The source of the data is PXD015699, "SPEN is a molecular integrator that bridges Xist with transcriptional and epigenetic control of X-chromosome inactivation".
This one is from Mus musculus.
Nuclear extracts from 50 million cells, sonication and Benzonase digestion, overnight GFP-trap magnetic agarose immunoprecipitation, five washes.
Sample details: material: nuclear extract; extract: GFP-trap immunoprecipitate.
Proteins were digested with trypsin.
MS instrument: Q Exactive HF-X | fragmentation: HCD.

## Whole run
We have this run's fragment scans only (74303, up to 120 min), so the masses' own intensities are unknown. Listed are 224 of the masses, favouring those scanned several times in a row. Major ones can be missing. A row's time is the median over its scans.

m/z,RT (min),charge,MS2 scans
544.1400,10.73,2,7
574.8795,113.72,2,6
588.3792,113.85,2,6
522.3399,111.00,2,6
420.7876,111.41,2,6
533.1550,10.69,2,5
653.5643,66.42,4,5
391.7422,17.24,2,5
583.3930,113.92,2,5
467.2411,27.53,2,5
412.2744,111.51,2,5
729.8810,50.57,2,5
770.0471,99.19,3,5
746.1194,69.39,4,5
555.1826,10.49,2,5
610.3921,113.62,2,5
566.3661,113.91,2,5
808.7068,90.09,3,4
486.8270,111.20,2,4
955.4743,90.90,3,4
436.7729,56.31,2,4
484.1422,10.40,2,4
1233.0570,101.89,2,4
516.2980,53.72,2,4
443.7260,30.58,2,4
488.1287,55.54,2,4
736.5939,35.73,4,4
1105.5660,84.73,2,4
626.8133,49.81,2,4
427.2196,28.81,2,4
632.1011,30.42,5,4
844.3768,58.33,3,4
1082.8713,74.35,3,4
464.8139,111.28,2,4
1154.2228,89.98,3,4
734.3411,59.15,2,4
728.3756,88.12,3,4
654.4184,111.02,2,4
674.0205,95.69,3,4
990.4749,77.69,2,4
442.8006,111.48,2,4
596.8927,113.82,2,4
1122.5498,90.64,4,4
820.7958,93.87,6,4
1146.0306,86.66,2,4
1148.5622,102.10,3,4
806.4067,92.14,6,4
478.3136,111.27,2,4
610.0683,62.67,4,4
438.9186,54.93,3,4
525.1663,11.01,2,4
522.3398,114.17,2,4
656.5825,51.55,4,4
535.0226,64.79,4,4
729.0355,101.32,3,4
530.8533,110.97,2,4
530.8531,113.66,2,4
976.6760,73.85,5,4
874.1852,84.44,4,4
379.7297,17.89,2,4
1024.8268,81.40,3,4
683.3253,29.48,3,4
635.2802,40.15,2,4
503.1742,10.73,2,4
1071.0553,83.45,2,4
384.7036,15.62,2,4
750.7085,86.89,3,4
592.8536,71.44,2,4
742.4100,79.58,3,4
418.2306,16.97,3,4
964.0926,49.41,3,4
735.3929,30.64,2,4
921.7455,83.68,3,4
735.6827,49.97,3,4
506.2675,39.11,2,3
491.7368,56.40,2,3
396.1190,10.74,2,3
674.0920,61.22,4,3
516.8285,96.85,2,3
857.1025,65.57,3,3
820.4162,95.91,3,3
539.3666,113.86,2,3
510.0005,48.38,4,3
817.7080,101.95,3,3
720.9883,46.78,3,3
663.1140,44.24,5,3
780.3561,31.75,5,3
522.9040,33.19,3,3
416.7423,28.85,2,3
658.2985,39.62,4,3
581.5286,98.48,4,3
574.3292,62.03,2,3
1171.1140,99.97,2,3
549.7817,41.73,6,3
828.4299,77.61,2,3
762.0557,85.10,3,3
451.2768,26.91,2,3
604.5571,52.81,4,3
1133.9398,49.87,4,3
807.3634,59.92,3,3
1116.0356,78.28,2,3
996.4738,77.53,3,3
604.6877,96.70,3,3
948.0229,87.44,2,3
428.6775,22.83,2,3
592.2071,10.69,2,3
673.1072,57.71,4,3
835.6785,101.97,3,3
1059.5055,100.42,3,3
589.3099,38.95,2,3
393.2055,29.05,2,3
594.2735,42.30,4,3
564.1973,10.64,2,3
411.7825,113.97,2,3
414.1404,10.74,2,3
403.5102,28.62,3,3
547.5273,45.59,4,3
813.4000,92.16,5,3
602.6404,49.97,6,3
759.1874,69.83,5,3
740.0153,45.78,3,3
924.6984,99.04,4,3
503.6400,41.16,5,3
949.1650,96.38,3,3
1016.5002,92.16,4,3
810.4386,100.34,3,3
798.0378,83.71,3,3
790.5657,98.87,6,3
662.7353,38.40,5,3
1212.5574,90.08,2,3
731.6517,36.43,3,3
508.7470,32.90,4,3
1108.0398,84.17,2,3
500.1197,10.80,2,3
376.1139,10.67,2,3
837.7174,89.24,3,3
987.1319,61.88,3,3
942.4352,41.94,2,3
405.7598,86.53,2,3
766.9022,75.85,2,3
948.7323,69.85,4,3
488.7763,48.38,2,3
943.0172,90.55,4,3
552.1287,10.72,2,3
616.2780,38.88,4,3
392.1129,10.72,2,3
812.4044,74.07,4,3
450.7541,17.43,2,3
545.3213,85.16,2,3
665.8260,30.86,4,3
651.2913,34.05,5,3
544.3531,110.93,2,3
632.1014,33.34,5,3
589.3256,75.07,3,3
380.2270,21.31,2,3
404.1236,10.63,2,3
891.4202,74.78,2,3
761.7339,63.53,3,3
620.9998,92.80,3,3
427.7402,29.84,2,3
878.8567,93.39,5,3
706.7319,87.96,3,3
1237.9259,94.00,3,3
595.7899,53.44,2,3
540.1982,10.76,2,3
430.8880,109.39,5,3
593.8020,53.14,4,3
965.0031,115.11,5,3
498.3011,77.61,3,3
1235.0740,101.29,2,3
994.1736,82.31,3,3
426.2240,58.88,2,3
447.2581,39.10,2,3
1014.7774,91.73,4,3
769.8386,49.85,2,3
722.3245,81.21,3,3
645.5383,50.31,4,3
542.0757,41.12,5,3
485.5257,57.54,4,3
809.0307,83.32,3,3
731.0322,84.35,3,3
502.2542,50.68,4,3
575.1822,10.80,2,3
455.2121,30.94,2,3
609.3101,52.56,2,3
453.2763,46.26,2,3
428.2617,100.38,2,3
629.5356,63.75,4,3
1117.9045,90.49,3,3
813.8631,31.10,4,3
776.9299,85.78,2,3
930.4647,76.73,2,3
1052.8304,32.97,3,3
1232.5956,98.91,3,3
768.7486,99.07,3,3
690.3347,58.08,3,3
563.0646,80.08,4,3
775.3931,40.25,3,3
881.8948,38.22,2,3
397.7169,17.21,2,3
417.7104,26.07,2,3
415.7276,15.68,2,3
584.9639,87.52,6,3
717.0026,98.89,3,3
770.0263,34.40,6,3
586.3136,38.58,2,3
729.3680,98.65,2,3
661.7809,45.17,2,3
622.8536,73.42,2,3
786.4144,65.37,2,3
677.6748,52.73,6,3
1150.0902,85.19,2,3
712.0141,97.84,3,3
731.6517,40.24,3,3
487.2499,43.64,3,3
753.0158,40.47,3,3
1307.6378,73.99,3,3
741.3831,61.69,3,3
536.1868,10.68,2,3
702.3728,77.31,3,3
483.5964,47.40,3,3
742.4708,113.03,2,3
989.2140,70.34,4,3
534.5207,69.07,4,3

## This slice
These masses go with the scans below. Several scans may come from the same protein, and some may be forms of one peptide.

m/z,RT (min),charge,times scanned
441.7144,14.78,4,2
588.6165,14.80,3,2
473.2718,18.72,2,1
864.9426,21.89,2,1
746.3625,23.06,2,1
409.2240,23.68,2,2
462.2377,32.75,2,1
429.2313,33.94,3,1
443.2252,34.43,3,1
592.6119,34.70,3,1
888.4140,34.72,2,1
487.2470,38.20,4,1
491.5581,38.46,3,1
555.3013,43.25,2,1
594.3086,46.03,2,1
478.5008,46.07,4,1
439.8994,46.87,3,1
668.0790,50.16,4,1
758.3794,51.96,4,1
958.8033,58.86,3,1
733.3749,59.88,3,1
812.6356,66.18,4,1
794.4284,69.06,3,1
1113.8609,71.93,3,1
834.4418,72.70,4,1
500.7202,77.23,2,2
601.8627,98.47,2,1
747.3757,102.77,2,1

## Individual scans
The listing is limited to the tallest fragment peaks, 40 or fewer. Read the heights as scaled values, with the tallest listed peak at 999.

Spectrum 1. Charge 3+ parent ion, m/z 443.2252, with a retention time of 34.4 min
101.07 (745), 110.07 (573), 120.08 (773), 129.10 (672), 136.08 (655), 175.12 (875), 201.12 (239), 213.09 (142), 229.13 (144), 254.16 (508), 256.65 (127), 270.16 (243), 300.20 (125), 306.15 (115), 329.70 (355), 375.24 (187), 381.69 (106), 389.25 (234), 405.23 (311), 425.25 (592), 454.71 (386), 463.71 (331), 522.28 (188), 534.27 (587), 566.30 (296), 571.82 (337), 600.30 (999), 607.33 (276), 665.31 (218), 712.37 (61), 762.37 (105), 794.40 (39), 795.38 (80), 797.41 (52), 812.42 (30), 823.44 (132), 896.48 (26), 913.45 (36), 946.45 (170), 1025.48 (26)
What it could be:
- GAPRPSPMEVMR (almost certain)
Interpreted peaks:
101.07 745 a2
110.07 573 ?
120.08 773 ?
129.10 672 ?
136.08 655 ?
175.12 875 y1
201.12 239 ?
213.09 142 ?
229.13 144 ?
254.16 508 ?
256.65 127 ?
270.16 243 ?
300.20 125 ?
306.15 115 ?
329.70 355 ?
375.24 187 ?
381.69 106 y6 2+
389.25 234 ?
405.23 311 y3
425.25 592 ?
454.71 386 ?
463.71 331 ?
522.28 188 ?
534.27 587 y4
566.30 296 b6
571.82 337 ?
600.30 999 y10 2+
607.33 276 ?
665.31 218 y5
712.37 61 ?
762.37 105 y6
794.40 39 b8
795.38 80 ?
797.41 52 ?
812.42 30 ?
823.44 132 ?
896.48 26 ?
913.45 36 ?
946.45 170 y8
1025.48 26 ?

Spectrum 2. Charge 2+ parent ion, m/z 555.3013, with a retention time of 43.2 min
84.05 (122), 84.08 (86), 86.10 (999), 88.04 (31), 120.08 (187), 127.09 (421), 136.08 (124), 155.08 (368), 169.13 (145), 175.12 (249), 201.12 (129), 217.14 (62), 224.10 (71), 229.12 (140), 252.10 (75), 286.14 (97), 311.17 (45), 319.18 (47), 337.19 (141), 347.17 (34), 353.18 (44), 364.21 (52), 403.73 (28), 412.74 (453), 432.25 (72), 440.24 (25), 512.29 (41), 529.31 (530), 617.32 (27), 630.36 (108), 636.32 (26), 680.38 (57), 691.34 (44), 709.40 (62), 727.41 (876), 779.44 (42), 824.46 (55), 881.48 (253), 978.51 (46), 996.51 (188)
What it could be:
- IDGPPTPGSLR (almost certain)
Interpreted peaks:
84.05 122 ?
84.08 86 ?
86.10 999 immonium L/I
88.04 31 immonium D
120.08 187 ?
127.09 421 int. GP-CO
136.08 124 ?
155.08 368 int. GP
169.13 145 ?
175.12 249 y1
201.12 129 a2
217.14 62 ?
224.10 71 ?
229.12 140 b2
252.10 75 ?
286.14 97 b3
311.17 45 ?
319.18 47 ?
337.19 141 ?
347.17 34 ?
353.18 44 int. GPPT
364.21 52 y7 2+
403.73 28 y8-H2O 2+
412.74 453 y8 2+
432.25 72 ?
440.24 25 ?
512.29 41 y5-NH3
529.31 530 y5
617.32 27 ?
630.36 108 y6
636.32 26 ?
680.38 57 ?
691.34 44 ?
709.40 62 y7-H2O
727.41 876 y7
779.44 42 ?
824.46 55 y8
881.48 253 y9
978.51 46 y10-H2O
996.51 188 y10

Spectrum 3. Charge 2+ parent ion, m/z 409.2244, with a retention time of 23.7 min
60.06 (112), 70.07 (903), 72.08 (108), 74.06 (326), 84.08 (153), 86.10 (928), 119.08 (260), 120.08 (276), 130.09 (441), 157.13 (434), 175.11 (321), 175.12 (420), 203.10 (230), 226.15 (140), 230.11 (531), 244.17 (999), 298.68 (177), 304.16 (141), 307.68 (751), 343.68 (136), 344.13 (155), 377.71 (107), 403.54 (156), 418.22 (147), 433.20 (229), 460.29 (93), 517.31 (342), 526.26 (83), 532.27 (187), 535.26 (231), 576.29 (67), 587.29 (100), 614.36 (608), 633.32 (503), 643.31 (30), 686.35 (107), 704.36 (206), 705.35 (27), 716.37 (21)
What it could be:
- LATVEER (almost certain)
Interpreted peaks:
60.06 112 ?
70.07 903 ?
72.08 108 immonium V
74.06 326 immonium T
84.08 153 ?
86.10 928 immonium L/I
119.08 260 ?
120.08 276 ?
130.09 441 ?
157.13 434 a2
175.11 321 ?
175.12 420 y1
203.10 230 ?
226.15 140 ?
230.11 531 ?
244.17 999 ?
298.68 177 ?
304.16 141 y2
307.68 751 ?
343.68 136 y6-H2O 2+
344.13 155 ?
377.71 107 ?
403.54 156 ?
418.22 147 ?
433.20 229 y3
460.29 93 ?
517.31 342 ?
526.26 83 ?
532.27 187 y4
535.26 231 ?
576.29 67 ?
587.29 100 ?
614.36 608 ?
633.32 503 y5
643.31 30 ?
686.35 107 y6-H2O
704.36 206 y6
705.35 27 ?
716.37 21 ?

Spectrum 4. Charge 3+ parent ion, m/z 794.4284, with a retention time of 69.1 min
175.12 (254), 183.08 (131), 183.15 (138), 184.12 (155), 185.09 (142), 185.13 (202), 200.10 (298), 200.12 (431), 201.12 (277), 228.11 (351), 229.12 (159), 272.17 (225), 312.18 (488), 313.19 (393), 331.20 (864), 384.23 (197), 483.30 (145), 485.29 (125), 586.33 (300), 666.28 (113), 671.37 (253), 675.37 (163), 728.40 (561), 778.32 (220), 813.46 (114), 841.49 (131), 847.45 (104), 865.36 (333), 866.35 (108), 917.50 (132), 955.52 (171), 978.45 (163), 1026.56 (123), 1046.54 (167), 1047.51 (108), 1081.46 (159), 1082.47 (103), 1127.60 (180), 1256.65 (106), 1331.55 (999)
What it could be:
- AQLAVSLSVQQETANLGPGSVPSK (almost certain)
Interpreted peaks:
175.12 254 ?
183.08 131 b2-NH3
183.15 138 ?
184.12 155 ?
185.09 142 ?
185.13 202 ?
200.10 298 b2
200.12 431 ?
201.12 277 ?
228.11 351 ?
229.12 159 ?
272.17 225 ?
312.18 488 ?
313.19 393 b3
331.20 864 y3
384.23 197 b4
483.30 145 b5
485.29 125 ?
586.33 300 ?
666.28 113 ?
671.37 253 y7
675.37 163 ?
728.40 561 y8
778.32 220 ?
813.46 114 ?
841.49 131 y9
847.45 104 ?
865.36 333 ?
866.35 108 ?
917.50 132 ?
955.52 171 y10
978.45 163 ?
1026.56 123 y11
1046.54 167 ?
1047.51 108 ?
1081.46 159 ?
1082.47 103 ?
1127.60 180 y12
1256.65 106 y13
1331.55 999 ?

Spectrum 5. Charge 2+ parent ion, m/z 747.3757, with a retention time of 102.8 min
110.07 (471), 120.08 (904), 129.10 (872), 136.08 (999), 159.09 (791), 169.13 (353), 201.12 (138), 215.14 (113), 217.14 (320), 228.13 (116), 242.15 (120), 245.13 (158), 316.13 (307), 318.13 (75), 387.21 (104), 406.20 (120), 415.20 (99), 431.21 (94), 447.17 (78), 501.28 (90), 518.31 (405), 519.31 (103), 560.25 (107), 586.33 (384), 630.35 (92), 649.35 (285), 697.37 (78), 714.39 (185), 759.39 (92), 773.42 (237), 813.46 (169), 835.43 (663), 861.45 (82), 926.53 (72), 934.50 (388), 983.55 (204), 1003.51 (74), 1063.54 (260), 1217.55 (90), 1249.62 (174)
What it could be:
- LMWEVWMPFVR (almost certain)
Interpreted peaks:
110.07 471 ?
120.08 904 immonium F
129.10 872 ?
136.08 999 ?
159.09 791 immonium W
169.13 353 ?
201.12 138 ?
215.14 113 ?
217.14 320 a2
228.13 116 ?
242.15 120 ?
245.13 158 b2
316.13 307 int. WE
318.13 75 int. MW
387.21 104 ?
406.20 120 ?
415.20 99 int. WEV
431.21 94 b3
447.17 78 int. MWE
501.28 90 y4-NH3
518.31 405 y4
519.31 103 ?
560.25 107 b4
586.33 384 ?
630.35 92 ?
649.35 285 y5
697.37 78 ?
714.39 185 ?
759.39 92 ?
773.42 237 ?
813.46 169 ?
835.43 663 y6
861.45 82 ?
926.53 72 ?
934.50 388 y7
983.55 204 ?
1003.51 74 ?
1063.54 260 y8
1217.55 90 ?
1249.62 174 y9

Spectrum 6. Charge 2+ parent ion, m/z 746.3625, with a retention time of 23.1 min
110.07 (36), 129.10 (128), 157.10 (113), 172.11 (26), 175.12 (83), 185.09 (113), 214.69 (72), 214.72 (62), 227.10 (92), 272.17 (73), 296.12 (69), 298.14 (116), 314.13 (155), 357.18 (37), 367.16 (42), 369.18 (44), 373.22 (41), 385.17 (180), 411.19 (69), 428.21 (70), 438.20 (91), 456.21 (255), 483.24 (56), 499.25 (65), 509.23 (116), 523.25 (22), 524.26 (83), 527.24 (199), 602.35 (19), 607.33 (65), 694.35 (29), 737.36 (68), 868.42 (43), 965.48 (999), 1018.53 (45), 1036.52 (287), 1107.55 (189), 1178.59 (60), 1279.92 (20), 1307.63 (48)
What it could be:
- SPEAAAPSSSPHTPR (more likely than not)
Interpreted peaks:
110.07 36 immonium H
129.10 128 ?
157.10 113 a2
172.11 26 ?
175.12 83 y1
185.09 113 b2
214.69 72 ?
214.72 62 ?
227.10 92 int. PE
272.17 73 y2
296.12 69 b3-H2O
298.14 116 int. PEA
314.13 155 b3
357.18 37 a4
367.16 42 b4-H2O
369.18 44 int. PEAA
373.22 41 y3
385.17 180 b4
411.19 69 ?
428.21 70 a5
438.20 91 b5-H2O
456.21 255 b5
483.24 56 y9 2+
499.25 65 a6
509.23 116 b6-H2O
523.25 22 ?
524.26 83 ?
527.24 199 b6
602.35 19 ?
607.33 65 y5
694.35 29 ?
737.36 68 p-H2O 2+
868.42 43 y8
965.48 999 y9
1018.53 45 ?
1036.52 287 y10
1107.55 189 y11
1178.59 60 y12
1279.92 20 ?
1307.63 48 y13

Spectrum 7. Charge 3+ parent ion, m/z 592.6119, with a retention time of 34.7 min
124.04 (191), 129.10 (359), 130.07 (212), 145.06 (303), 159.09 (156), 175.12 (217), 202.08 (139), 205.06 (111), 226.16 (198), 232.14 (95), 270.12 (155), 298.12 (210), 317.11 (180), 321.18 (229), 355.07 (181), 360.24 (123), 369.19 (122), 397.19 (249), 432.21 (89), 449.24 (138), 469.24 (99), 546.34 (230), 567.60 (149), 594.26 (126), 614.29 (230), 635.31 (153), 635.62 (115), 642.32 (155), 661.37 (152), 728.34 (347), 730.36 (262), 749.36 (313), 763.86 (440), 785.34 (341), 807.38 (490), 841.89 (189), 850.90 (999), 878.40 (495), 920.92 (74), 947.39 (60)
What it could be:
- SGGDPKENIENWQSSK (almost certain)
Interpreted peaks:
124.04 191 ?
129.10 359 y1-H2O
130.07 212 ?
145.06 303 b2
159.09 156 immonium W
175.12 217 ?
202.08 139 b3
205.06 111 ?
226.16 198 ?
232.14 95 ?
270.12 155 ?
298.12 210 ?
317.11 180 b4
321.18 229 y3
355.07 181 ?
360.24 123 ?
369.19 122 ?
397.19 249 ?
432.21 89 y4-NH3
449.24 138 y4
469.24 99 int. PKEN
546.34 230 ?
567.60 149 ?
594.26 126 ?
614.29 230 ?
635.31 153 y5
635.62 115 ?
642.32 155 ?
661.37 152 ?
728.34 347 ?
730.36 262 y12 2+
749.36 313 y6
763.86 440 ?
785.34 341 b8
807.38 490 y14-H2O 2+
841.89 189 ?
850.90 999 ?
878.40 495 y7
920.92 74 ?
947.39 60 ?

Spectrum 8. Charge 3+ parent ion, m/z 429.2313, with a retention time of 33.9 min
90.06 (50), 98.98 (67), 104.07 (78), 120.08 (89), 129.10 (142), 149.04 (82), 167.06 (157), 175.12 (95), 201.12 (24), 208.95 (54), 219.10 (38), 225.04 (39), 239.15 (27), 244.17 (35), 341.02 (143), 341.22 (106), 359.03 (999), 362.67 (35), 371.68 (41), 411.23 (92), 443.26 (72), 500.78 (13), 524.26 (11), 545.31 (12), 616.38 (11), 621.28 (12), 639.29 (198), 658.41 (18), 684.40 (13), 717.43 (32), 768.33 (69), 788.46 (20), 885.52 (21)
What it could be:
- VGEDPATFKPPK (almost certain)
Interpreted peaks:
90.06 50 ?
98.98 67 ?
104.07 78 ?
120.08 89 immonium F
129.10 142 a2
149.04 82 ?
167.06 157 ?
175.12 95 ?
201.12 24 ?
208.95 54 ?
219.10 38 ?
225.04 39 ?
239.15 27 ?
244.17 35 y2
341.02 143 ?
341.22 106 y3
359.03 999 ?
362.67 35 ?
371.68 41 ?
411.23 92 ?
443.26 72 y8 2+
500.78 13 y9 2+
524.26 11 ?
545.31 12 ?
616.38 11 y5
621.28 12 ?
639.29 198 ?
658.41 18 ?
684.40 13 ?
717.43 32 y6
768.33 69 ?
788.46 20 y7
885.52 21 y8

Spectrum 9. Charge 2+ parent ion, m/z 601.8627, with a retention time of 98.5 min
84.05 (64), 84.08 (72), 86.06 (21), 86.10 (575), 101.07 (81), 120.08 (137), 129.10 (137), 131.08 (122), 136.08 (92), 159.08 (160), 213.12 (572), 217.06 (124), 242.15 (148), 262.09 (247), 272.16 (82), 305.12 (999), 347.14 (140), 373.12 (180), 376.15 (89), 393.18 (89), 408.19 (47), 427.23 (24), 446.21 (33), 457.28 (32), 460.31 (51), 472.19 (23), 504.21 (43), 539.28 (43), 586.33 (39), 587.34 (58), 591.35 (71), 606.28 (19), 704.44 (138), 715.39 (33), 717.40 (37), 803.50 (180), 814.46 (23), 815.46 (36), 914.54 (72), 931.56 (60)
What it could be:
- SALQVLMSILK (almost certain)
Interpreted peaks:
84.05 64 immonium Q-NH3
84.08 72 immonium K-NH3
86.06 21 ?
86.10 575 immonium L/I
101.07 81 immonium Q
120.08 137 ?
129.10 137 y1-H2O
131.08 122 a2
136.08 92 ?
159.08 160 b2
213.12 572 ?
217.06 124 ?
242.15 148 ?
262.09 247 ?
272.16 82 b3
305.12 999 ?
347.14 140 ?
373.12 180 ?
376.15 89 ?
393.18 89 ?
408.19 47 ?
427.23 24 ?
446.21 33 ?
457.28 32 y8-H2O 2+
460.31 51 y4
472.19 23 ?
504.21 43 ?
539.28 43 ?
586.33 39 ?
587.34 58 ?
591.35 71 y5
606.28 19 ?
704.44 138 y6
715.39 33 ?
717.40 37 ?
803.50 180 y7
814.46 23 ?
815.46 36 ?
914.54 72 y8-NH3
931.56 60 y8

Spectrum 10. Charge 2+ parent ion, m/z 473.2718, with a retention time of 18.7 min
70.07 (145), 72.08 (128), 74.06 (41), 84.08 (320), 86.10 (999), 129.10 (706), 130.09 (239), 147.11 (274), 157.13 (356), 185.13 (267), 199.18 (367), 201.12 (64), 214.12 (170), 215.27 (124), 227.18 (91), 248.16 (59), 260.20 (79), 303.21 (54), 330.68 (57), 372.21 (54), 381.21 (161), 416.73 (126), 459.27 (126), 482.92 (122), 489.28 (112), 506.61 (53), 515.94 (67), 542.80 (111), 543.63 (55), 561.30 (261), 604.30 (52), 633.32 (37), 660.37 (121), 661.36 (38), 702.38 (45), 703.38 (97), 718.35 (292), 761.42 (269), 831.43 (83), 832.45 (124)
Against scan 3, this peptide measures about 128.09 Da heavier. Moved by the same mass: that scan's y1 to 303.21 (y2 here), y3 to 561.30 (y4 here), y4 to 660.37 (y5 here), y5 to 761.42 (y6 here), y6 to 832.45 (y7 here).
What it could be:
- LATVEERK (almost certain)
Interpreted peaks:
70.07 145 ?
72.08 128 immonium V
74.06 41 immonium T
84.08 320 immonium K-NH3
86.10 999 immonium L/I
129.10 706 y1-H2O
130.09 239 y1-NH3
147.11 274 y1
157.13 356 a2
185.13 267 b2
199.18 367 ?
201.12 64 int. TV
214.12 170 ?
215.27 124 ?
227.18 91 ?
248.16 59 ?
260.20 79 ?
303.21 54 y2
330.68 57 y5 2+
372.21 54 y6-H2O 2+
381.21 161 y6 2+
416.73 126 y7 2+
459.27 126 ?
482.92 122 ?
489.28 112 ?
506.61 53 ?
515.94 67 ?
542.80 111 ?
543.63 55 ?
561.30 261 y4
604.30 52 ?
633.32 37 ?
660.37 121 y5
661.36 38 ?
702.38 45 ?
703.38 97 ?
718.35 292 ?
761.42 269 y6
831.43 83 ?
832.45 124 y7

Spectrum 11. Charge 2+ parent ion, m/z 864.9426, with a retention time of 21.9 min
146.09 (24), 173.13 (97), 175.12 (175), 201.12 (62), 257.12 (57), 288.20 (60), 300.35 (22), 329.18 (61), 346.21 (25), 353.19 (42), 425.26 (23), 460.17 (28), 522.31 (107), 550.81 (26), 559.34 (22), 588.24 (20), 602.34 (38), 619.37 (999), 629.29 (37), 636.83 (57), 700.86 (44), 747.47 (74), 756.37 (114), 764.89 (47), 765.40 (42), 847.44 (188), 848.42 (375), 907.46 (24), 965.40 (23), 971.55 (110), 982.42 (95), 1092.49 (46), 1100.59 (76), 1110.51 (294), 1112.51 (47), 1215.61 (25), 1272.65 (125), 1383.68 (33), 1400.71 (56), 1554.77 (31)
What it could be:
- SLQQGDEHSKPPHLR (almost certain)
Interpreted peaks:
146.09 24 ?
173.13 97 a2
175.12 175 y1
201.12 62 b2
257.12 57 int. QQ
288.20 60 y2
300.35 22 ?
329.18 61 b3
346.21 25 ?
353.19 42 int. HSK
425.26 23 y3
460.17 28 ?
522.31 107 y4
550.81 26 y9 2+
559.34 22 ?
588.24 20 ?
602.34 38 y5-NH3
619.37 999 y5
629.29 37 b6
636.83 57 y11 2+
700.86 44 y12 2+
747.47 74 ?
756.37 114 y13-NH3 2+
764.89 47 y13 2+
765.40 42 ?
847.44 188 ?
848.42 375 ?
907.46 24 ?
965.40 23 b9-NH3
971.55 110 y8
982.42 95 b9
1092.49 46 b10-H2O
1100.59 76 y9
1110.51 294 b10
1112.51 47 ?
1215.61 25 y10
1272.65 125 y11
1383.68 33 y12-NH3
1400.71 56 y12
1554.77 31 b14

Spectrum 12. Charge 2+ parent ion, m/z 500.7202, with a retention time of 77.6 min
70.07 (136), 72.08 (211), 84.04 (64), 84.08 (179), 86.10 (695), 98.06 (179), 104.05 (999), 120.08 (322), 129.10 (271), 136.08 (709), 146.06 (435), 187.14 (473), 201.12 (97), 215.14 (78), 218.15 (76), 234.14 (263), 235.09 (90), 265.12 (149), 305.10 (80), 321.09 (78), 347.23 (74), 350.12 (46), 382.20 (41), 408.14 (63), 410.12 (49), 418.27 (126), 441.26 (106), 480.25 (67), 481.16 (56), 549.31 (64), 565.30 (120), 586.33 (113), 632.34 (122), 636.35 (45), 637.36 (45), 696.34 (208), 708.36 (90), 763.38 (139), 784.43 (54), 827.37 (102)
What it could be:
- (ac)-MMMM(ox)ALSK (more likely than not)
- (ac)-MMM(ox)MALSK (less likely)
The site of the modification is ambiguous.
Interpreted peaks (top candidate):
70.07 136 ?
72.08 211 ?
84.04 64 ?
84.08 179 immonium K-NH3
86.10 695 immonium L/I
98.06 179 ?
104.05 999 immonium M
120.08 322 ?
129.10 271 y1-H2O
136.08 709 ?
146.06 435 a1
187.14 473 ?
201.12 97 y4-NH3 2+
215.14 78 ?
218.15 76 ?
234.14 263 y2
235.09 90 ?
265.12 149 ?
305.10 80 b2
321.09 78 ?
347.23 74 y3
350.12 46 int. MM(ox)A
382.20 41 ?
408.14 63 ?
410.12 49 ?
418.27 126 y4
441.26 106 ?
480.25 67 ?
481.16 56 int. MMM(ox)A
549.31 64 ?
565.30 120 y5
586.33 113 ?
632.34 122 y6-CH4SO
636.35 45 ?
637.36 45 ?
696.34 208 y6
708.36 90 ?
763.38 139 y7-CH4SO
784.43 54 ?
827.37 102 y7

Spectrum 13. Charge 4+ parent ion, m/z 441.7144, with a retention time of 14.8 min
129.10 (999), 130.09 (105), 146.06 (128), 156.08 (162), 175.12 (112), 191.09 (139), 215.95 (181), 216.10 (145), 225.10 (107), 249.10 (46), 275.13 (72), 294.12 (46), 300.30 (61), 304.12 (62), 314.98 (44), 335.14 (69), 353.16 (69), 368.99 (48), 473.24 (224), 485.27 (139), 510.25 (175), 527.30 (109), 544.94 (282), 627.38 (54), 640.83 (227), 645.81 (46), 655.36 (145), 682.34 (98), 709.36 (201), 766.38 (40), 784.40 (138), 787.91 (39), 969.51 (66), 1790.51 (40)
What it could be:
- MSQHSSHGKEQSHRK (almost certain)
Interpreted peaks:
129.10 999 y1-H2O
130.09 105 y1-NH3
146.06 128 ?
156.08 162 ?
175.12 112 ?
191.09 139 a2
215.95 181 ?
216.10 145 ?
225.10 107 ?
249.10 46 ?
275.13 72 ?
294.12 46 ?
300.30 61 ?
304.12 62 ?
314.98 44 ?
335.14 69 int. SQH-H2O
353.16 69 int. SQH
368.99 48 ?
473.24 224 y12 3+
485.27 139 y8 2+
510.25 175 ?
527.30 109 y4
544.94 282 y14 3+
627.38 54 ?
640.83 227 y11 2+
645.81 46 ?
655.36 145 y5
682.34 98 ?
709.36 201 y12 2+
766.38 40 y6-H2O
784.40 138 y6
787.91 39 ?
969.51 66 y8
1790.51 40 ?

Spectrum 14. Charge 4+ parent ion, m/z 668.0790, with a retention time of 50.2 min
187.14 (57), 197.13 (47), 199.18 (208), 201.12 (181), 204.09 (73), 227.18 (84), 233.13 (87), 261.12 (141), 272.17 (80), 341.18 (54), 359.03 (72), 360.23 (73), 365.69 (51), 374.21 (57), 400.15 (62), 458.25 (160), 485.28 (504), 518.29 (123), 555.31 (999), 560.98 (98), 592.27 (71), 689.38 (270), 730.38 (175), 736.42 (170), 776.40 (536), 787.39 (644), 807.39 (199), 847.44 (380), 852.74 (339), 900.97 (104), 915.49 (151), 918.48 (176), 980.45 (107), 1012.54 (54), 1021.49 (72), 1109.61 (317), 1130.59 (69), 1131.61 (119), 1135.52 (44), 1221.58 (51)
What it could be: no reliable match

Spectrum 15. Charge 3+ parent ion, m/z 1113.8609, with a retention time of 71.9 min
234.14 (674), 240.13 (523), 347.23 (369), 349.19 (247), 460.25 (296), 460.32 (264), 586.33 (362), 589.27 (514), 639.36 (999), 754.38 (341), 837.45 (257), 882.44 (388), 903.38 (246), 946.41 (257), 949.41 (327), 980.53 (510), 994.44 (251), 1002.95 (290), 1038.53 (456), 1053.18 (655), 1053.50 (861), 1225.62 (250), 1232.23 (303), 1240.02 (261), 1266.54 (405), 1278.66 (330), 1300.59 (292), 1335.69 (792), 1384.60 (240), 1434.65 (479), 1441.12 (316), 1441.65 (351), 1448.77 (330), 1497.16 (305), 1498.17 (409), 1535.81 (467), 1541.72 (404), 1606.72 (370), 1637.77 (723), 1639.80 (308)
What it could be: no confident match

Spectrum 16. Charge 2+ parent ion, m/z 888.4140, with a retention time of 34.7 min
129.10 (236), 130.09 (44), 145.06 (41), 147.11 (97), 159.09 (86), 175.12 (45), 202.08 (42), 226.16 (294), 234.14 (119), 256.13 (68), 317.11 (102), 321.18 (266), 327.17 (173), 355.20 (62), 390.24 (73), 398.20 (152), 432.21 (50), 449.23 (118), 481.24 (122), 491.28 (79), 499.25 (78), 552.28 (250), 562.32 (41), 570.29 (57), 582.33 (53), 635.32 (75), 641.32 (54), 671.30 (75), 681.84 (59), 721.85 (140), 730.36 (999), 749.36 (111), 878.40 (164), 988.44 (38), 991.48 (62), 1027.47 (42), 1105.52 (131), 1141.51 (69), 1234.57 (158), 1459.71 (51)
The same neutral mass as scan 7, in a different charge state and at about the same time. The peaks in common include that scan's b3, b4, y3, y4, y5, y6, y7 and y12 2+.
What it could be:
- SGGDPKENIENWQSSK (almost certain)
Interpreted peaks:
129.10 236 y1-H2O
130.09 44 y1-NH3
145.06 41 b2
147.11 97 y1
159.09 86 immonium W
175.12 45 ?
202.08 42 b3
226.16 294 int. PK
234.14 119 y2
256.13 68 ?
317.11 102 b4
321.18 266 y3
327.17 173 ?
355.20 62 int. PKE
390.24 73 ?
398.20 152 int. GDPK
432.21 50 y4-NH3
449.23 118 y4
481.24 122 ?
491.28 79 ?
499.25 78 ?
552.28 250 ?
562.32 41 ?
570.29 57 ?
582.33 53 int. PKENI
635.32 75 y5
641.32 54 ?
671.30 75 b7
681.84 59 y11 2+
721.85 140 y12-NH3 2+
730.36 999 y12 2+
749.36 111 y6
878.40 164 y7
988.44 38 ?
991.48 62 y8
1027.47 42 b10
1105.52 131 y9
1141.51 69 b11
1234.57 158 y10
1459.71 51 y12

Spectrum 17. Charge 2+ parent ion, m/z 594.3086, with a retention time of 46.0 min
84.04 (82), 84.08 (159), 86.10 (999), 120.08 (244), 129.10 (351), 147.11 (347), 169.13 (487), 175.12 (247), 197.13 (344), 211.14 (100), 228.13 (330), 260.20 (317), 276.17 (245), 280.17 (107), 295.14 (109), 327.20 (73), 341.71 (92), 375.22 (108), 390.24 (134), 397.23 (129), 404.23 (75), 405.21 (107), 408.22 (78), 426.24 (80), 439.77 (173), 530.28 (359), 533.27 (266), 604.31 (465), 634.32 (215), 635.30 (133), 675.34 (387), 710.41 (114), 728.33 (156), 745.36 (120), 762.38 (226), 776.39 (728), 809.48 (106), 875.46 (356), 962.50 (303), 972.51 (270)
What it could be:
- AGPSLQMQDLK (almost certain)
Interpreted peaks:
84.04 82 immonium Q-NH3
84.08 159 immonium K-NH3
86.10 999 immonium L/I
120.08 244 ?
129.10 351 y1-H2O
147.11 347 y1
169.13 487 ?
175.12 247 ?
197.13 344 ?
211.14 100 ?
228.13 330 ?
260.20 317 y2
276.17 245 ?
280.17 107 ?
295.14 109 b4-H2O
327.20 73 ?
341.71 92 ?
375.22 108 y3
390.24 134 ?
397.23 129 ?
404.23 75 ?
405.21 107 ?
408.22 78 b5-H2O
426.24 80 b5
439.77 173 ?
530.28 359 y9 2+
533.27 266 ?
604.31 465 ?
634.32 215 y5
635.30 133 ?
675.34 387 ?
710.41 114 ?
728.33 156 ?
745.36 120 y6-NH3
762.38 226 y6
776.39 728 ?
809.48 106 ?
875.46 356 y7
962.50 303 y8
972.51 270 ?
Probable second peptide in the scan: VPLEKEIPVTAAQETR [z=3] - y1 175.12, b2 197.13, y2 276.17, y3 405.21, y4 533.27, y5 604.31, y6 675.34, y7 776.39, b7 809.48, y9 972.51

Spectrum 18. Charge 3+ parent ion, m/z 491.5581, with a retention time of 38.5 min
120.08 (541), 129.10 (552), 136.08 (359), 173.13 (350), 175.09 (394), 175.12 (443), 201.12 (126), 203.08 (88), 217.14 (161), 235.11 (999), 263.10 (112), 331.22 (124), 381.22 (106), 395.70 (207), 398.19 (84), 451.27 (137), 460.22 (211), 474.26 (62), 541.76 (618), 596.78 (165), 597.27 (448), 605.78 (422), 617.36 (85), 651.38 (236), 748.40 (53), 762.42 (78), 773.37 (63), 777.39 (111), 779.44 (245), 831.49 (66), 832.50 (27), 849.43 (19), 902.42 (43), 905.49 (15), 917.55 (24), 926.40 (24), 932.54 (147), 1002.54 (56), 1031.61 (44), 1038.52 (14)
What it could be:
- DFQYEAMQERR (almost certain)
Interpreted peaks:
120.08 541 immonium F
129.10 552 ?
136.08 359 immonium Y
173.13 350 ?
175.09 394 int. AM-CO
175.12 443 y1
201.12 126 ?
203.08 88 int. AM
217.14 161 ?
235.11 999 a2
263.10 112 b2
331.22 124 y2
381.22 106 ?
395.70 207 y6 2+
398.19 84 ?
451.27 137 ?
460.22 211 y7 2+
474.26 62 ?
541.76 618 y8 2+
596.78 165 y9-H2O 2+
597.27 448 y9-NH3 2+
605.78 422 y9 2+
617.36 85 ?
651.38 236 ?
748.40 53 ?
762.42 78 ?
773.37 63 y6-NH3
777.39 111 ?
779.44 245 ?
831.49 66 ?
832.50 27 ?
849.43 19 ?
902.42 43 y7-NH3
905.49 15 ?
917.55 24 ?
926.40 24 ?
932.54 147 ?
1002.54 56 ?
1031.61 44 ?
1038.52 14 ?

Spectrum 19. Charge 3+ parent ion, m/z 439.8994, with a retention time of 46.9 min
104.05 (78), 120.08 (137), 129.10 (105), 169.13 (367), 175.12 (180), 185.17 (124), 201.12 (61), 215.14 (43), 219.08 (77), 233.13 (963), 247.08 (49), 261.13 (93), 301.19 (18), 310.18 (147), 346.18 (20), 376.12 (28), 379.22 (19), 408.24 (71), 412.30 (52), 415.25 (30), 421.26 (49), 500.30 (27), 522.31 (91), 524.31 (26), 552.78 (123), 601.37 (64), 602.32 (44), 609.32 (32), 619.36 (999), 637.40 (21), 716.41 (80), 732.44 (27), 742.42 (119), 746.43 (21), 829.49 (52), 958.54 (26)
What it could be:
- LDMEIDGQKLR (highly likely)
Interpreted peaks:
104.05 78 immonium M
120.08 137 ?
129.10 105 ?
169.13 367 ?
175.12 180 y1
185.17 124 ?
201.12 61 a2
215.14 43 ?
219.08 77 ?
233.13 963 ?
247.08 49 ?
261.13 93 ?
301.19 18 y5 2+
310.18 147 ?
346.18 20 ?
376.12 28 ?
379.22 19 ?
408.24 71 ?
412.30 52 ?
415.25 30 y7 2+
421.26 49 ?
500.30 27 ?
522.31 91 ?
524.31 26 ?
552.78 123 ?
601.37 64 y5
602.32 44 ?
609.32 32 ?
619.36 999 ?
637.40 21 ?
716.41 80 y6
732.44 27 ?
742.42 119 ?
746.43 21 ?
829.49 52 y7
958.54 26 y8

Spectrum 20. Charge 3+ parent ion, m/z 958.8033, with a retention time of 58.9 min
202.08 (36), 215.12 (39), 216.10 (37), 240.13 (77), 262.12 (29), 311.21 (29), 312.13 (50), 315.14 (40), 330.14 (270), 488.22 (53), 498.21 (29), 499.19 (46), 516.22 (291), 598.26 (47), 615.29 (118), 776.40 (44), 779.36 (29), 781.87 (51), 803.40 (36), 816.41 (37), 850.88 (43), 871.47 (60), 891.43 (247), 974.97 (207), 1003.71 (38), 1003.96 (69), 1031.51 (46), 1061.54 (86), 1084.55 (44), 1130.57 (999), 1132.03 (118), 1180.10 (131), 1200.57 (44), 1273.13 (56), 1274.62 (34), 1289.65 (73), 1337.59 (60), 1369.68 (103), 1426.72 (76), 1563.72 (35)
What it could be:
- NSQWVPTLPNSSHHLDAVPCSTTINR (highly likely)
Interpreted peaks:
202.08 36 b2
215.12 39 ?
216.10 37 int. SQ
240.13 77 ?
262.12 29 ?
311.21 29 ?
312.13 50 b3-H2O
315.14 40 int. QW
330.14 270 b3
488.22 53 a4
498.21 29 b4-H2O
499.19 46 b4-NH3
516.22 291 b4
598.26 47 b5-NH3
615.29 118 b5
776.40 44 ?
779.36 29 ?
781.87 51 ?
803.40 36 ?
816.41 37 ?
850.88 43 ?
871.47 60 ?
891.43 247 y8
974.97 207 y18 2+
1003.71 38 ?
1003.96 69 ?
1031.51 46 y19 2+
1061.54 86 y10
1084.55 44 ?
1130.57 999 y21 2+
1132.03 118 ?
1180.10 131 y22 2+
1200.57 44 ?
1273.13 56 y23 2+
1274.62 34 ?
1289.65 73 y12
1337.59 60 ?
1369.68 103 ?
1426.72 76 y13
1563.72 35 ?

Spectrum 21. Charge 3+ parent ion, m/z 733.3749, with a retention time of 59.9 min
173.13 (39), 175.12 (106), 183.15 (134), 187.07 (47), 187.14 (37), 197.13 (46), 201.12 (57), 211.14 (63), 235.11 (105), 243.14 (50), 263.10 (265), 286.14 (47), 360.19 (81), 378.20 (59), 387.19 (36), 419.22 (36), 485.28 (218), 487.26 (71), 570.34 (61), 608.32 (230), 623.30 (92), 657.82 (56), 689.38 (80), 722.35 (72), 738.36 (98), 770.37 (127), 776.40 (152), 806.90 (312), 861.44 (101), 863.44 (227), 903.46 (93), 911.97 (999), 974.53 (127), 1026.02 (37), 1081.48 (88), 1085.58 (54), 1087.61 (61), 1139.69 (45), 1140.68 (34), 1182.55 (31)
What it could be:
- FDIPLGLQGTRFDNHPSQR (almost certain)
Interpreted peaks:
173.13 39 ?
175.12 106 y1
183.15 134 int. IP-CO
187.07 47 ?
187.14 37 ?
197.13 46 ?
201.12 57 ?
211.14 63 int. IP
235.11 105 a2
243.14 50 ?
263.10 265 b2
286.14 47 ?
360.19 81 ?
378.20 59 ?
387.19 36 ?
419.22 36 ?
485.28 218 ?
487.26 71 y4
570.34 61 ?
608.32 230 y16 3+
623.30 92 ?
657.82 56 y11 2+
689.38 80 ?
722.35 72 ?
738.36 98 y6
770.37 127 ?
776.40 152 ?
806.90 312 y14 2+
861.44 101 ?
863.44 227 y15 2+
903.46 93 y16-NH3 2+
911.97 999 y16 2+
974.53 127 ?
1026.02 37 y18 2+
1081.48 88 ?
1085.58 54 ?
1087.61 61 ?
1139.69 45 ?
1140.68 34 ?
1182.55 31 ?

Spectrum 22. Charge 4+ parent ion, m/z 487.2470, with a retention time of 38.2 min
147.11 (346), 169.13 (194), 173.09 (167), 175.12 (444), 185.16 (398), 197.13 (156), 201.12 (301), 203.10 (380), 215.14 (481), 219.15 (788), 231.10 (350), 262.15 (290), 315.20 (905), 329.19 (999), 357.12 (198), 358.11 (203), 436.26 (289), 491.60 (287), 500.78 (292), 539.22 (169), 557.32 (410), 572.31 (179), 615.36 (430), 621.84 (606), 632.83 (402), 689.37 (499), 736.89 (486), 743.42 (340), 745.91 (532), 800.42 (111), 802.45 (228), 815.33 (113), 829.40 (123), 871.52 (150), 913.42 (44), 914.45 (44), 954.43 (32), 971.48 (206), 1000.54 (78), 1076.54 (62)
What it could be:
- QDMVTEELEKQGTKPGR (almost certain)
Interpreted peaks:
147.11 346 ?
169.13 194 ?
173.09 167 ?
175.12 444 y1
185.16 398 ?
197.13 156 ?
201.12 301 int. VT
203.10 380 int. TE-CO
215.14 481 ?
219.15 788 ?
231.10 350 int. TE
262.15 290 ?
315.20 905 ?
329.19 999 y3
357.12 198 b3-H2O
358.11 203 b3-NH3
436.26 289 y8 2+
491.60 287 y13 3+
500.78 292 y9 2+
539.22 169 ?
557.32 410 y10 2+
572.31 179 ?
615.36 430 y6
621.84 606 y11 2+
632.83 402 ?
689.37 499 ?
736.89 486 y13 2+
743.42 340 y7
745.91 532 ?
800.42 111 ?
802.45 228 ?
815.33 113 b7-H2O
829.40 123 ?
871.52 150 y8
913.42 44 ?
914.45 44 ?
954.43 32 ?
971.48 206 ?
1000.54 78 ?
1076.54 62 ?

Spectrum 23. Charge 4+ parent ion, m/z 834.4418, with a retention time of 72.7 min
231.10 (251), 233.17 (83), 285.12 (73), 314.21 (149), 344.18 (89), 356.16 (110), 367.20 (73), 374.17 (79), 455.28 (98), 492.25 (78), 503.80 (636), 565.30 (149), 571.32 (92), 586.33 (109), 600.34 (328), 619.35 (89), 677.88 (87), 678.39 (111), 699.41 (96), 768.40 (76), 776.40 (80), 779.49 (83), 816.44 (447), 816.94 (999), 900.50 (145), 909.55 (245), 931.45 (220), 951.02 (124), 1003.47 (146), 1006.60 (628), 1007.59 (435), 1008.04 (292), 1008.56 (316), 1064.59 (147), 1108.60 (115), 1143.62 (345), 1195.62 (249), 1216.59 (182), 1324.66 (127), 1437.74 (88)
What it could be:
- FLNKSPDEPSTPGTVVSSPSISTPPIVPDIQK (about even)
Interpreted peaks:
231.10 251 ?
233.17 83 a2
285.12 73 ?
314.21 149 ?
344.18 89 ?
356.16 110 ?
367.20 73 ?
374.17 79 ?
455.28 98 y8 2+
492.25 78 ?
503.80 636 y9 2+
565.30 149 ?
571.32 92 ?
586.33 109 ?
600.34 328 y5
619.35 89 int. PPIVPD
677.88 87 ?
678.39 111 ?
699.41 96 y6
768.40 76 ?
776.40 80 ?
779.49 83 ?
816.44 447 ?
816.94 999 ?
900.50 145 ?
909.55 245 y8
931.45 220 b8
951.02 124 ?
1003.47 146 ?
1006.60 628 y9
1007.59 435 ?
1008.04 292 ?
1008.56 316 ?
1064.59 147 ?
1108.60 115 ?
1143.62 345 ?
1195.62 249 ?
1216.59 182 b11
1324.66 127 ?
1437.74 88 ?

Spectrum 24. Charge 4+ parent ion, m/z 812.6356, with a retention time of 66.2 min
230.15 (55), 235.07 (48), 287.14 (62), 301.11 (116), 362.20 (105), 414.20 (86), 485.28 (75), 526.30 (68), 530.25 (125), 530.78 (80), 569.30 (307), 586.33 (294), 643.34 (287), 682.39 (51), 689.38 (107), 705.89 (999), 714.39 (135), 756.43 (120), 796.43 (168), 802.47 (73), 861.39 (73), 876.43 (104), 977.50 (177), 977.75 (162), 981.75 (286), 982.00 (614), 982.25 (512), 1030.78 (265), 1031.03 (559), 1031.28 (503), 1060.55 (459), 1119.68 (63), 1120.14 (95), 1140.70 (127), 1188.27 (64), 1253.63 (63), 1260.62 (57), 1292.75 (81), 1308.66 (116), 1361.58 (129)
What it could be:
- IESFNHSGPYNDPPGNTFNVPSQGLQFQR (about even)
Interpreted peaks:
230.15 55 ?
235.07 48 ?
287.14 62 ?
301.11 116 ?
362.20 105 ?
414.20 86 ?
485.28 75 ?
526.30 68 ?
530.25 125 ?
530.78 80 y9 2+
569.30 307 ?
586.33 294 ?
643.34 287 ?
682.39 51 ?
689.38 107 ?
705.89 999 ?
714.39 135 ?
756.43 120 ?
796.43 168 ?
802.47 73 ?
861.39 73 ?
876.43 104 ?
977.50 177 ?
977.75 162 ?
981.75 286 ?
982.00 614 ?
982.25 512 ?
1030.78 265 ?
1031.03 559 ?
1031.28 503 ?
1060.55 459 y9
1119.68 63 ?
1120.14 95 ?
1140.70 127 ?
1188.27 64 ?
1253.63 63 ?
1260.62 57 y23 2+
1292.75 81 ?
1308.66 116 ?
1361.58 129 b12

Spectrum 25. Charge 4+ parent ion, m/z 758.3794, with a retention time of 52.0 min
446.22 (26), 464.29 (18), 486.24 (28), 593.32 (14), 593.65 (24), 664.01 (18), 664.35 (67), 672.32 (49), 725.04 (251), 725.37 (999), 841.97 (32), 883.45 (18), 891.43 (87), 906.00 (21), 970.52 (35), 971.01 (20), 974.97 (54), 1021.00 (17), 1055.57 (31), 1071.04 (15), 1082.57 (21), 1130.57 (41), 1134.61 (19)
Relative to scan 20, the neutral mass is about 156.10 Da heavier. Shared peaks include scan 20's y8, y18 2+ and y21 2+. Moved by the same mass: that scan's b3 to 486.24 (b4 here), b4 to 672.32 (b5 here).
What it could be:
- RNSQWVPTLPNSSHHLDAVPCSTTINR (about even)
Interpreted peaks:
446.22 26 y8 2+
464.29 18 ?
486.24 28 b4
593.32 14 ?
593.65 24 ?
664.01 18 ?
664.35 67 ?
672.32 49 b5
725.04 251 ?
725.37 999 b13-H2O 2+
841.97 32 ?
883.45 18 ?
891.43 87 y8
906.00 21 ?
970.52 35 ?
971.01 20 ?
974.97 54 y18 2+
1021.00 17 b18 2+
1055.57 31 ?
1071.04 15 ?
1082.57 21 b9
1130.57 41 y21 2+
1134.61 19 ?

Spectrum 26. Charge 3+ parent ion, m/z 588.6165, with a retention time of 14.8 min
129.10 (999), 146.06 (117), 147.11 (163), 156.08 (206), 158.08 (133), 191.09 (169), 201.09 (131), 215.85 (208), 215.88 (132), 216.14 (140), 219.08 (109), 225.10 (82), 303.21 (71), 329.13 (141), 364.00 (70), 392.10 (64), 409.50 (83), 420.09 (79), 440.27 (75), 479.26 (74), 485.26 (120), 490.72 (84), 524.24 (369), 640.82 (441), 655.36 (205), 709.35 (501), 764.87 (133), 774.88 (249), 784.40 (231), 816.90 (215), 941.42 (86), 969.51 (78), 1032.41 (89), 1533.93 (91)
The same neutral mass as scan 13, at another charge and at about the same time. The peaks in common include scan 13's y5, y6, y8, y8 2+, y11 2+ and y12 2+.
What it could be:
- MSQHSSHGKEQSHRK (almost certain)
Interpreted peaks:
129.10 999 y1-H2O
146.06 117 ?
147.11 163 y1
156.08 206 ?
158.08 133 ?
191.09 169 a2
201.09 131 ?
215.85 208 ?
215.88 132 ?
216.14 140 ?
219.08 109 b2
225.10 82 int. HS
303.21 71 y2
329.13 141 b3-H2O
364.00 70 ?
392.10 64 ?
409.50 83 ?
420.09 79 ?
440.27 75 y3
479.26 74 ?
485.26 120 y8 2+
490.72 84 b9 2+
524.24 369 ?
640.82 441 y11 2+
655.36 205 y5
709.35 501 y12 2+
764.87 133 y13-NH3 2+
774.88 249 ?
784.40 231 y6
816.90 215 y14 2+
941.42 86 ?
969.51 78 y8
1032.41 89 ?
1533.93 91 ?

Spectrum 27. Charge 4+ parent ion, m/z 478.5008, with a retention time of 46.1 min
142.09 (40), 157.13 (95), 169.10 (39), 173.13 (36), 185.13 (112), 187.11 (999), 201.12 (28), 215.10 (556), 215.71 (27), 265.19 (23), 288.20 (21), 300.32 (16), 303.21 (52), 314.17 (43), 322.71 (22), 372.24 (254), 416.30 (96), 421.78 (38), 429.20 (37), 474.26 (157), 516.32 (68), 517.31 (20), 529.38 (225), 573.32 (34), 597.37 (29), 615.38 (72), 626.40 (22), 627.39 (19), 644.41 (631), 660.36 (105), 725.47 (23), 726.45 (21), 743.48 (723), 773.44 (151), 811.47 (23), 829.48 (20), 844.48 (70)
What it could be:
- APWAVLCYYAEDLRLK (highly likely)
Interpreted peaks:
142.09 40 ?
157.13 95 ?
169.10 39 b2
173.13 36 ?
185.13 112 ?
187.11 999 ?
201.12 28 ?
215.10 556 ?
215.71 27 ?
265.19 23 y4 2+
288.20 21 ?
300.32 16 ?
303.21 52 ?
314.17 43 ?
322.71 22 y5 2+
372.24 254 ?
416.30 96 y3
421.78 38 ?
429.20 37 ?
474.26 157 ?
516.32 68 ?
517.31 20 ?
529.38 225 y4
573.32 34 ?
597.37 29 ?
615.38 72 ?
626.40 22 y5-H2O
627.39 19 y5-NH3
644.41 631 y5
660.36 105 ?
725.47 23 ?
726.45 21 ?
743.48 723 ?
773.44 151 ?
811.47 23 ?
829.48 20 ?
844.48 70 ?
Probable second peptide in the scan: DVVDLIRK [z=2] - b2 215.10, y2 303.21, b3 314.17, b4 429.20, y6 743.48, b7 811.47

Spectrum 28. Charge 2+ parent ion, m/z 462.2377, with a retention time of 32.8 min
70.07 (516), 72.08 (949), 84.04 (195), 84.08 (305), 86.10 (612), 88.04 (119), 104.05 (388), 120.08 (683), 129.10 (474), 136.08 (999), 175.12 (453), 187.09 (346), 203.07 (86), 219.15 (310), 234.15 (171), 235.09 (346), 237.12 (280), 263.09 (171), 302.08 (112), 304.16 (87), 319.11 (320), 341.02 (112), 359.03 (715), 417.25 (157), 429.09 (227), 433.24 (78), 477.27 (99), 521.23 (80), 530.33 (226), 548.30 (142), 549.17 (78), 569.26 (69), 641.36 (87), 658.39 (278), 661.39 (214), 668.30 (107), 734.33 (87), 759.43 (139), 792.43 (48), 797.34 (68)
What it could be:
- MMLAAATSK (almost certain)
Interpreted peaks:
70.07 516 ?
72.08 949 ?
84.04 195 ?
84.08 305 immonium K-NH3
86.10 612 immonium L/I
88.04 119 ?
104.05 388 immonium M
120.08 683 ?
129.10 474 y1-H2O
136.08 999 ?
175.12 453 ?
187.09 346 ?
203.07 86 ?
219.15 310 ?
234.15 171 y2
235.09 346 a2
237.12 280 ?
263.09 171 b2
302.08 112 ?
304.16 87 ?
319.11 320 ?
341.02 112 ?
359.03 715 ?
417.25 157 ?
429.09 227 ?
433.24 78 ?
477.27 99 y5
521.23 80 ?
530.33 226 ?
548.30 142 y6
549.17 78 ?
569.26 69 ?
641.36 87 ?
658.39 278 ?
661.39 214 y7
668.30 107 ?
734.33 87 ?
759.43 139 ?
792.43 48 y8
797.34 68 ?

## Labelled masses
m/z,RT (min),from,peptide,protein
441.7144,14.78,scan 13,MSQHSSHGKEQSHRK,Pcf11
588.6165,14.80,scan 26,MSQHSSHGKEQSHRK,Pcf11
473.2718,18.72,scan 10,LATVEERK,Smarcb1
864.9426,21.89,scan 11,SLQQGDEHSKPPHLR,Pcf11
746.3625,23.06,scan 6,SPEAAAPSSSPHTPR (uncertain),-
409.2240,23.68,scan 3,LATVEER,Smarcb1
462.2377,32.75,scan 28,MMLAAATSK,Slc25a36
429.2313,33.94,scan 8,VGEDPATFKPPK,P33monox
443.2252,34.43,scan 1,GAPRPSPMEVMR,P33monox
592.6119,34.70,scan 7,SGGDPKENIENWQSSK,Pcf11
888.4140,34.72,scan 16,SGGDPKENIENWQSSK,Pcf11
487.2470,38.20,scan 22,QDMVTEELEKQGTKPGR,Pcf11
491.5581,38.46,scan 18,DFQYEAMQERR,Tfip11
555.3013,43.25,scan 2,IDGPPTPGSLR,Pcf11
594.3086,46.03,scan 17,AGPSLQMQDLK,Pcf11
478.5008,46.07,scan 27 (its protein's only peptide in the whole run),APWAVLCYYAEDLRLK,Ano7 (rests on one peptide)
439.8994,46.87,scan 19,LDMEIDGQKLR,Smarcb1
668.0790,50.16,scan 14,unknown,-
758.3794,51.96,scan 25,RNSQWVPTLPNSSHHLDAVPCSTTINR (uncertain),"Smarcb1, if the peptide is right"
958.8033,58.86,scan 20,NSQWVPTLPNSSHHLDAVPCSTTINR,Smarcb1
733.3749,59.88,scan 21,FDIPLGLQGTRFDNHPSQR,Pcf11
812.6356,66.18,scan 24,IESFNHSGPYNDPPGNTFNVPSQGLQFQR (uncertain),"Pcf11, if the peptide is right"
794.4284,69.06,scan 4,AQLAVSLSVQQETANLGPGSVPSK,Pcf11
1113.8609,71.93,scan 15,unknown,-
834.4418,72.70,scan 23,FLNKSPDEPSTPGTVVSSPSISTPPIVPDIQK (uncertain),"Pcf11, if the peptide is right"
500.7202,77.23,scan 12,(ac)-MMMM(ox)ALSK (site uncertain),Smarcb1
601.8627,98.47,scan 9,SALQVLMSILK,Ncapd3
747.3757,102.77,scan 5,LMWEVWMPFVR,Tfip11

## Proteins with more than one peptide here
- Scans 1 and 8: 2 peptides of Putative monooxygenase p33MONOX (P33monox, Q9DBN4). These scans cover residues 244-255 and 261-272 of its 303 residues.
- Scans 2, 4, 7, 11, 13, 16, 17, 21, 22 and 26: 8 peptides of Pre-mRNA cleavage complex 2 protein Pcf11 (Pcf11, G3X9Z4). These scans cover residues 232-255, 281-291, 302-316, 458-474, 578-593, 607-621, 780-790 and 1104-1122 of its 1553 residues. Scans 23 and 24 may belong here too.
- Scans 3, 10, 12, 19 and 20: 5 peptides of SWI/SNF-related matrix-associated actin-dependent regulator of chromatin subfamily B member 1 (Smarcb1, Q9Z0H3). These scans cover residues 1-8, 54-61, 128-153 and 191-201 of its 385 residues. Scan 25 may belong here too.
- Scans 5 and 18: 2 peptides of Tuftelin-interacting protein 11 (Tfip11, Q9ERA6). These scans cover residues 481-491 and 743-753 of its 838 residues.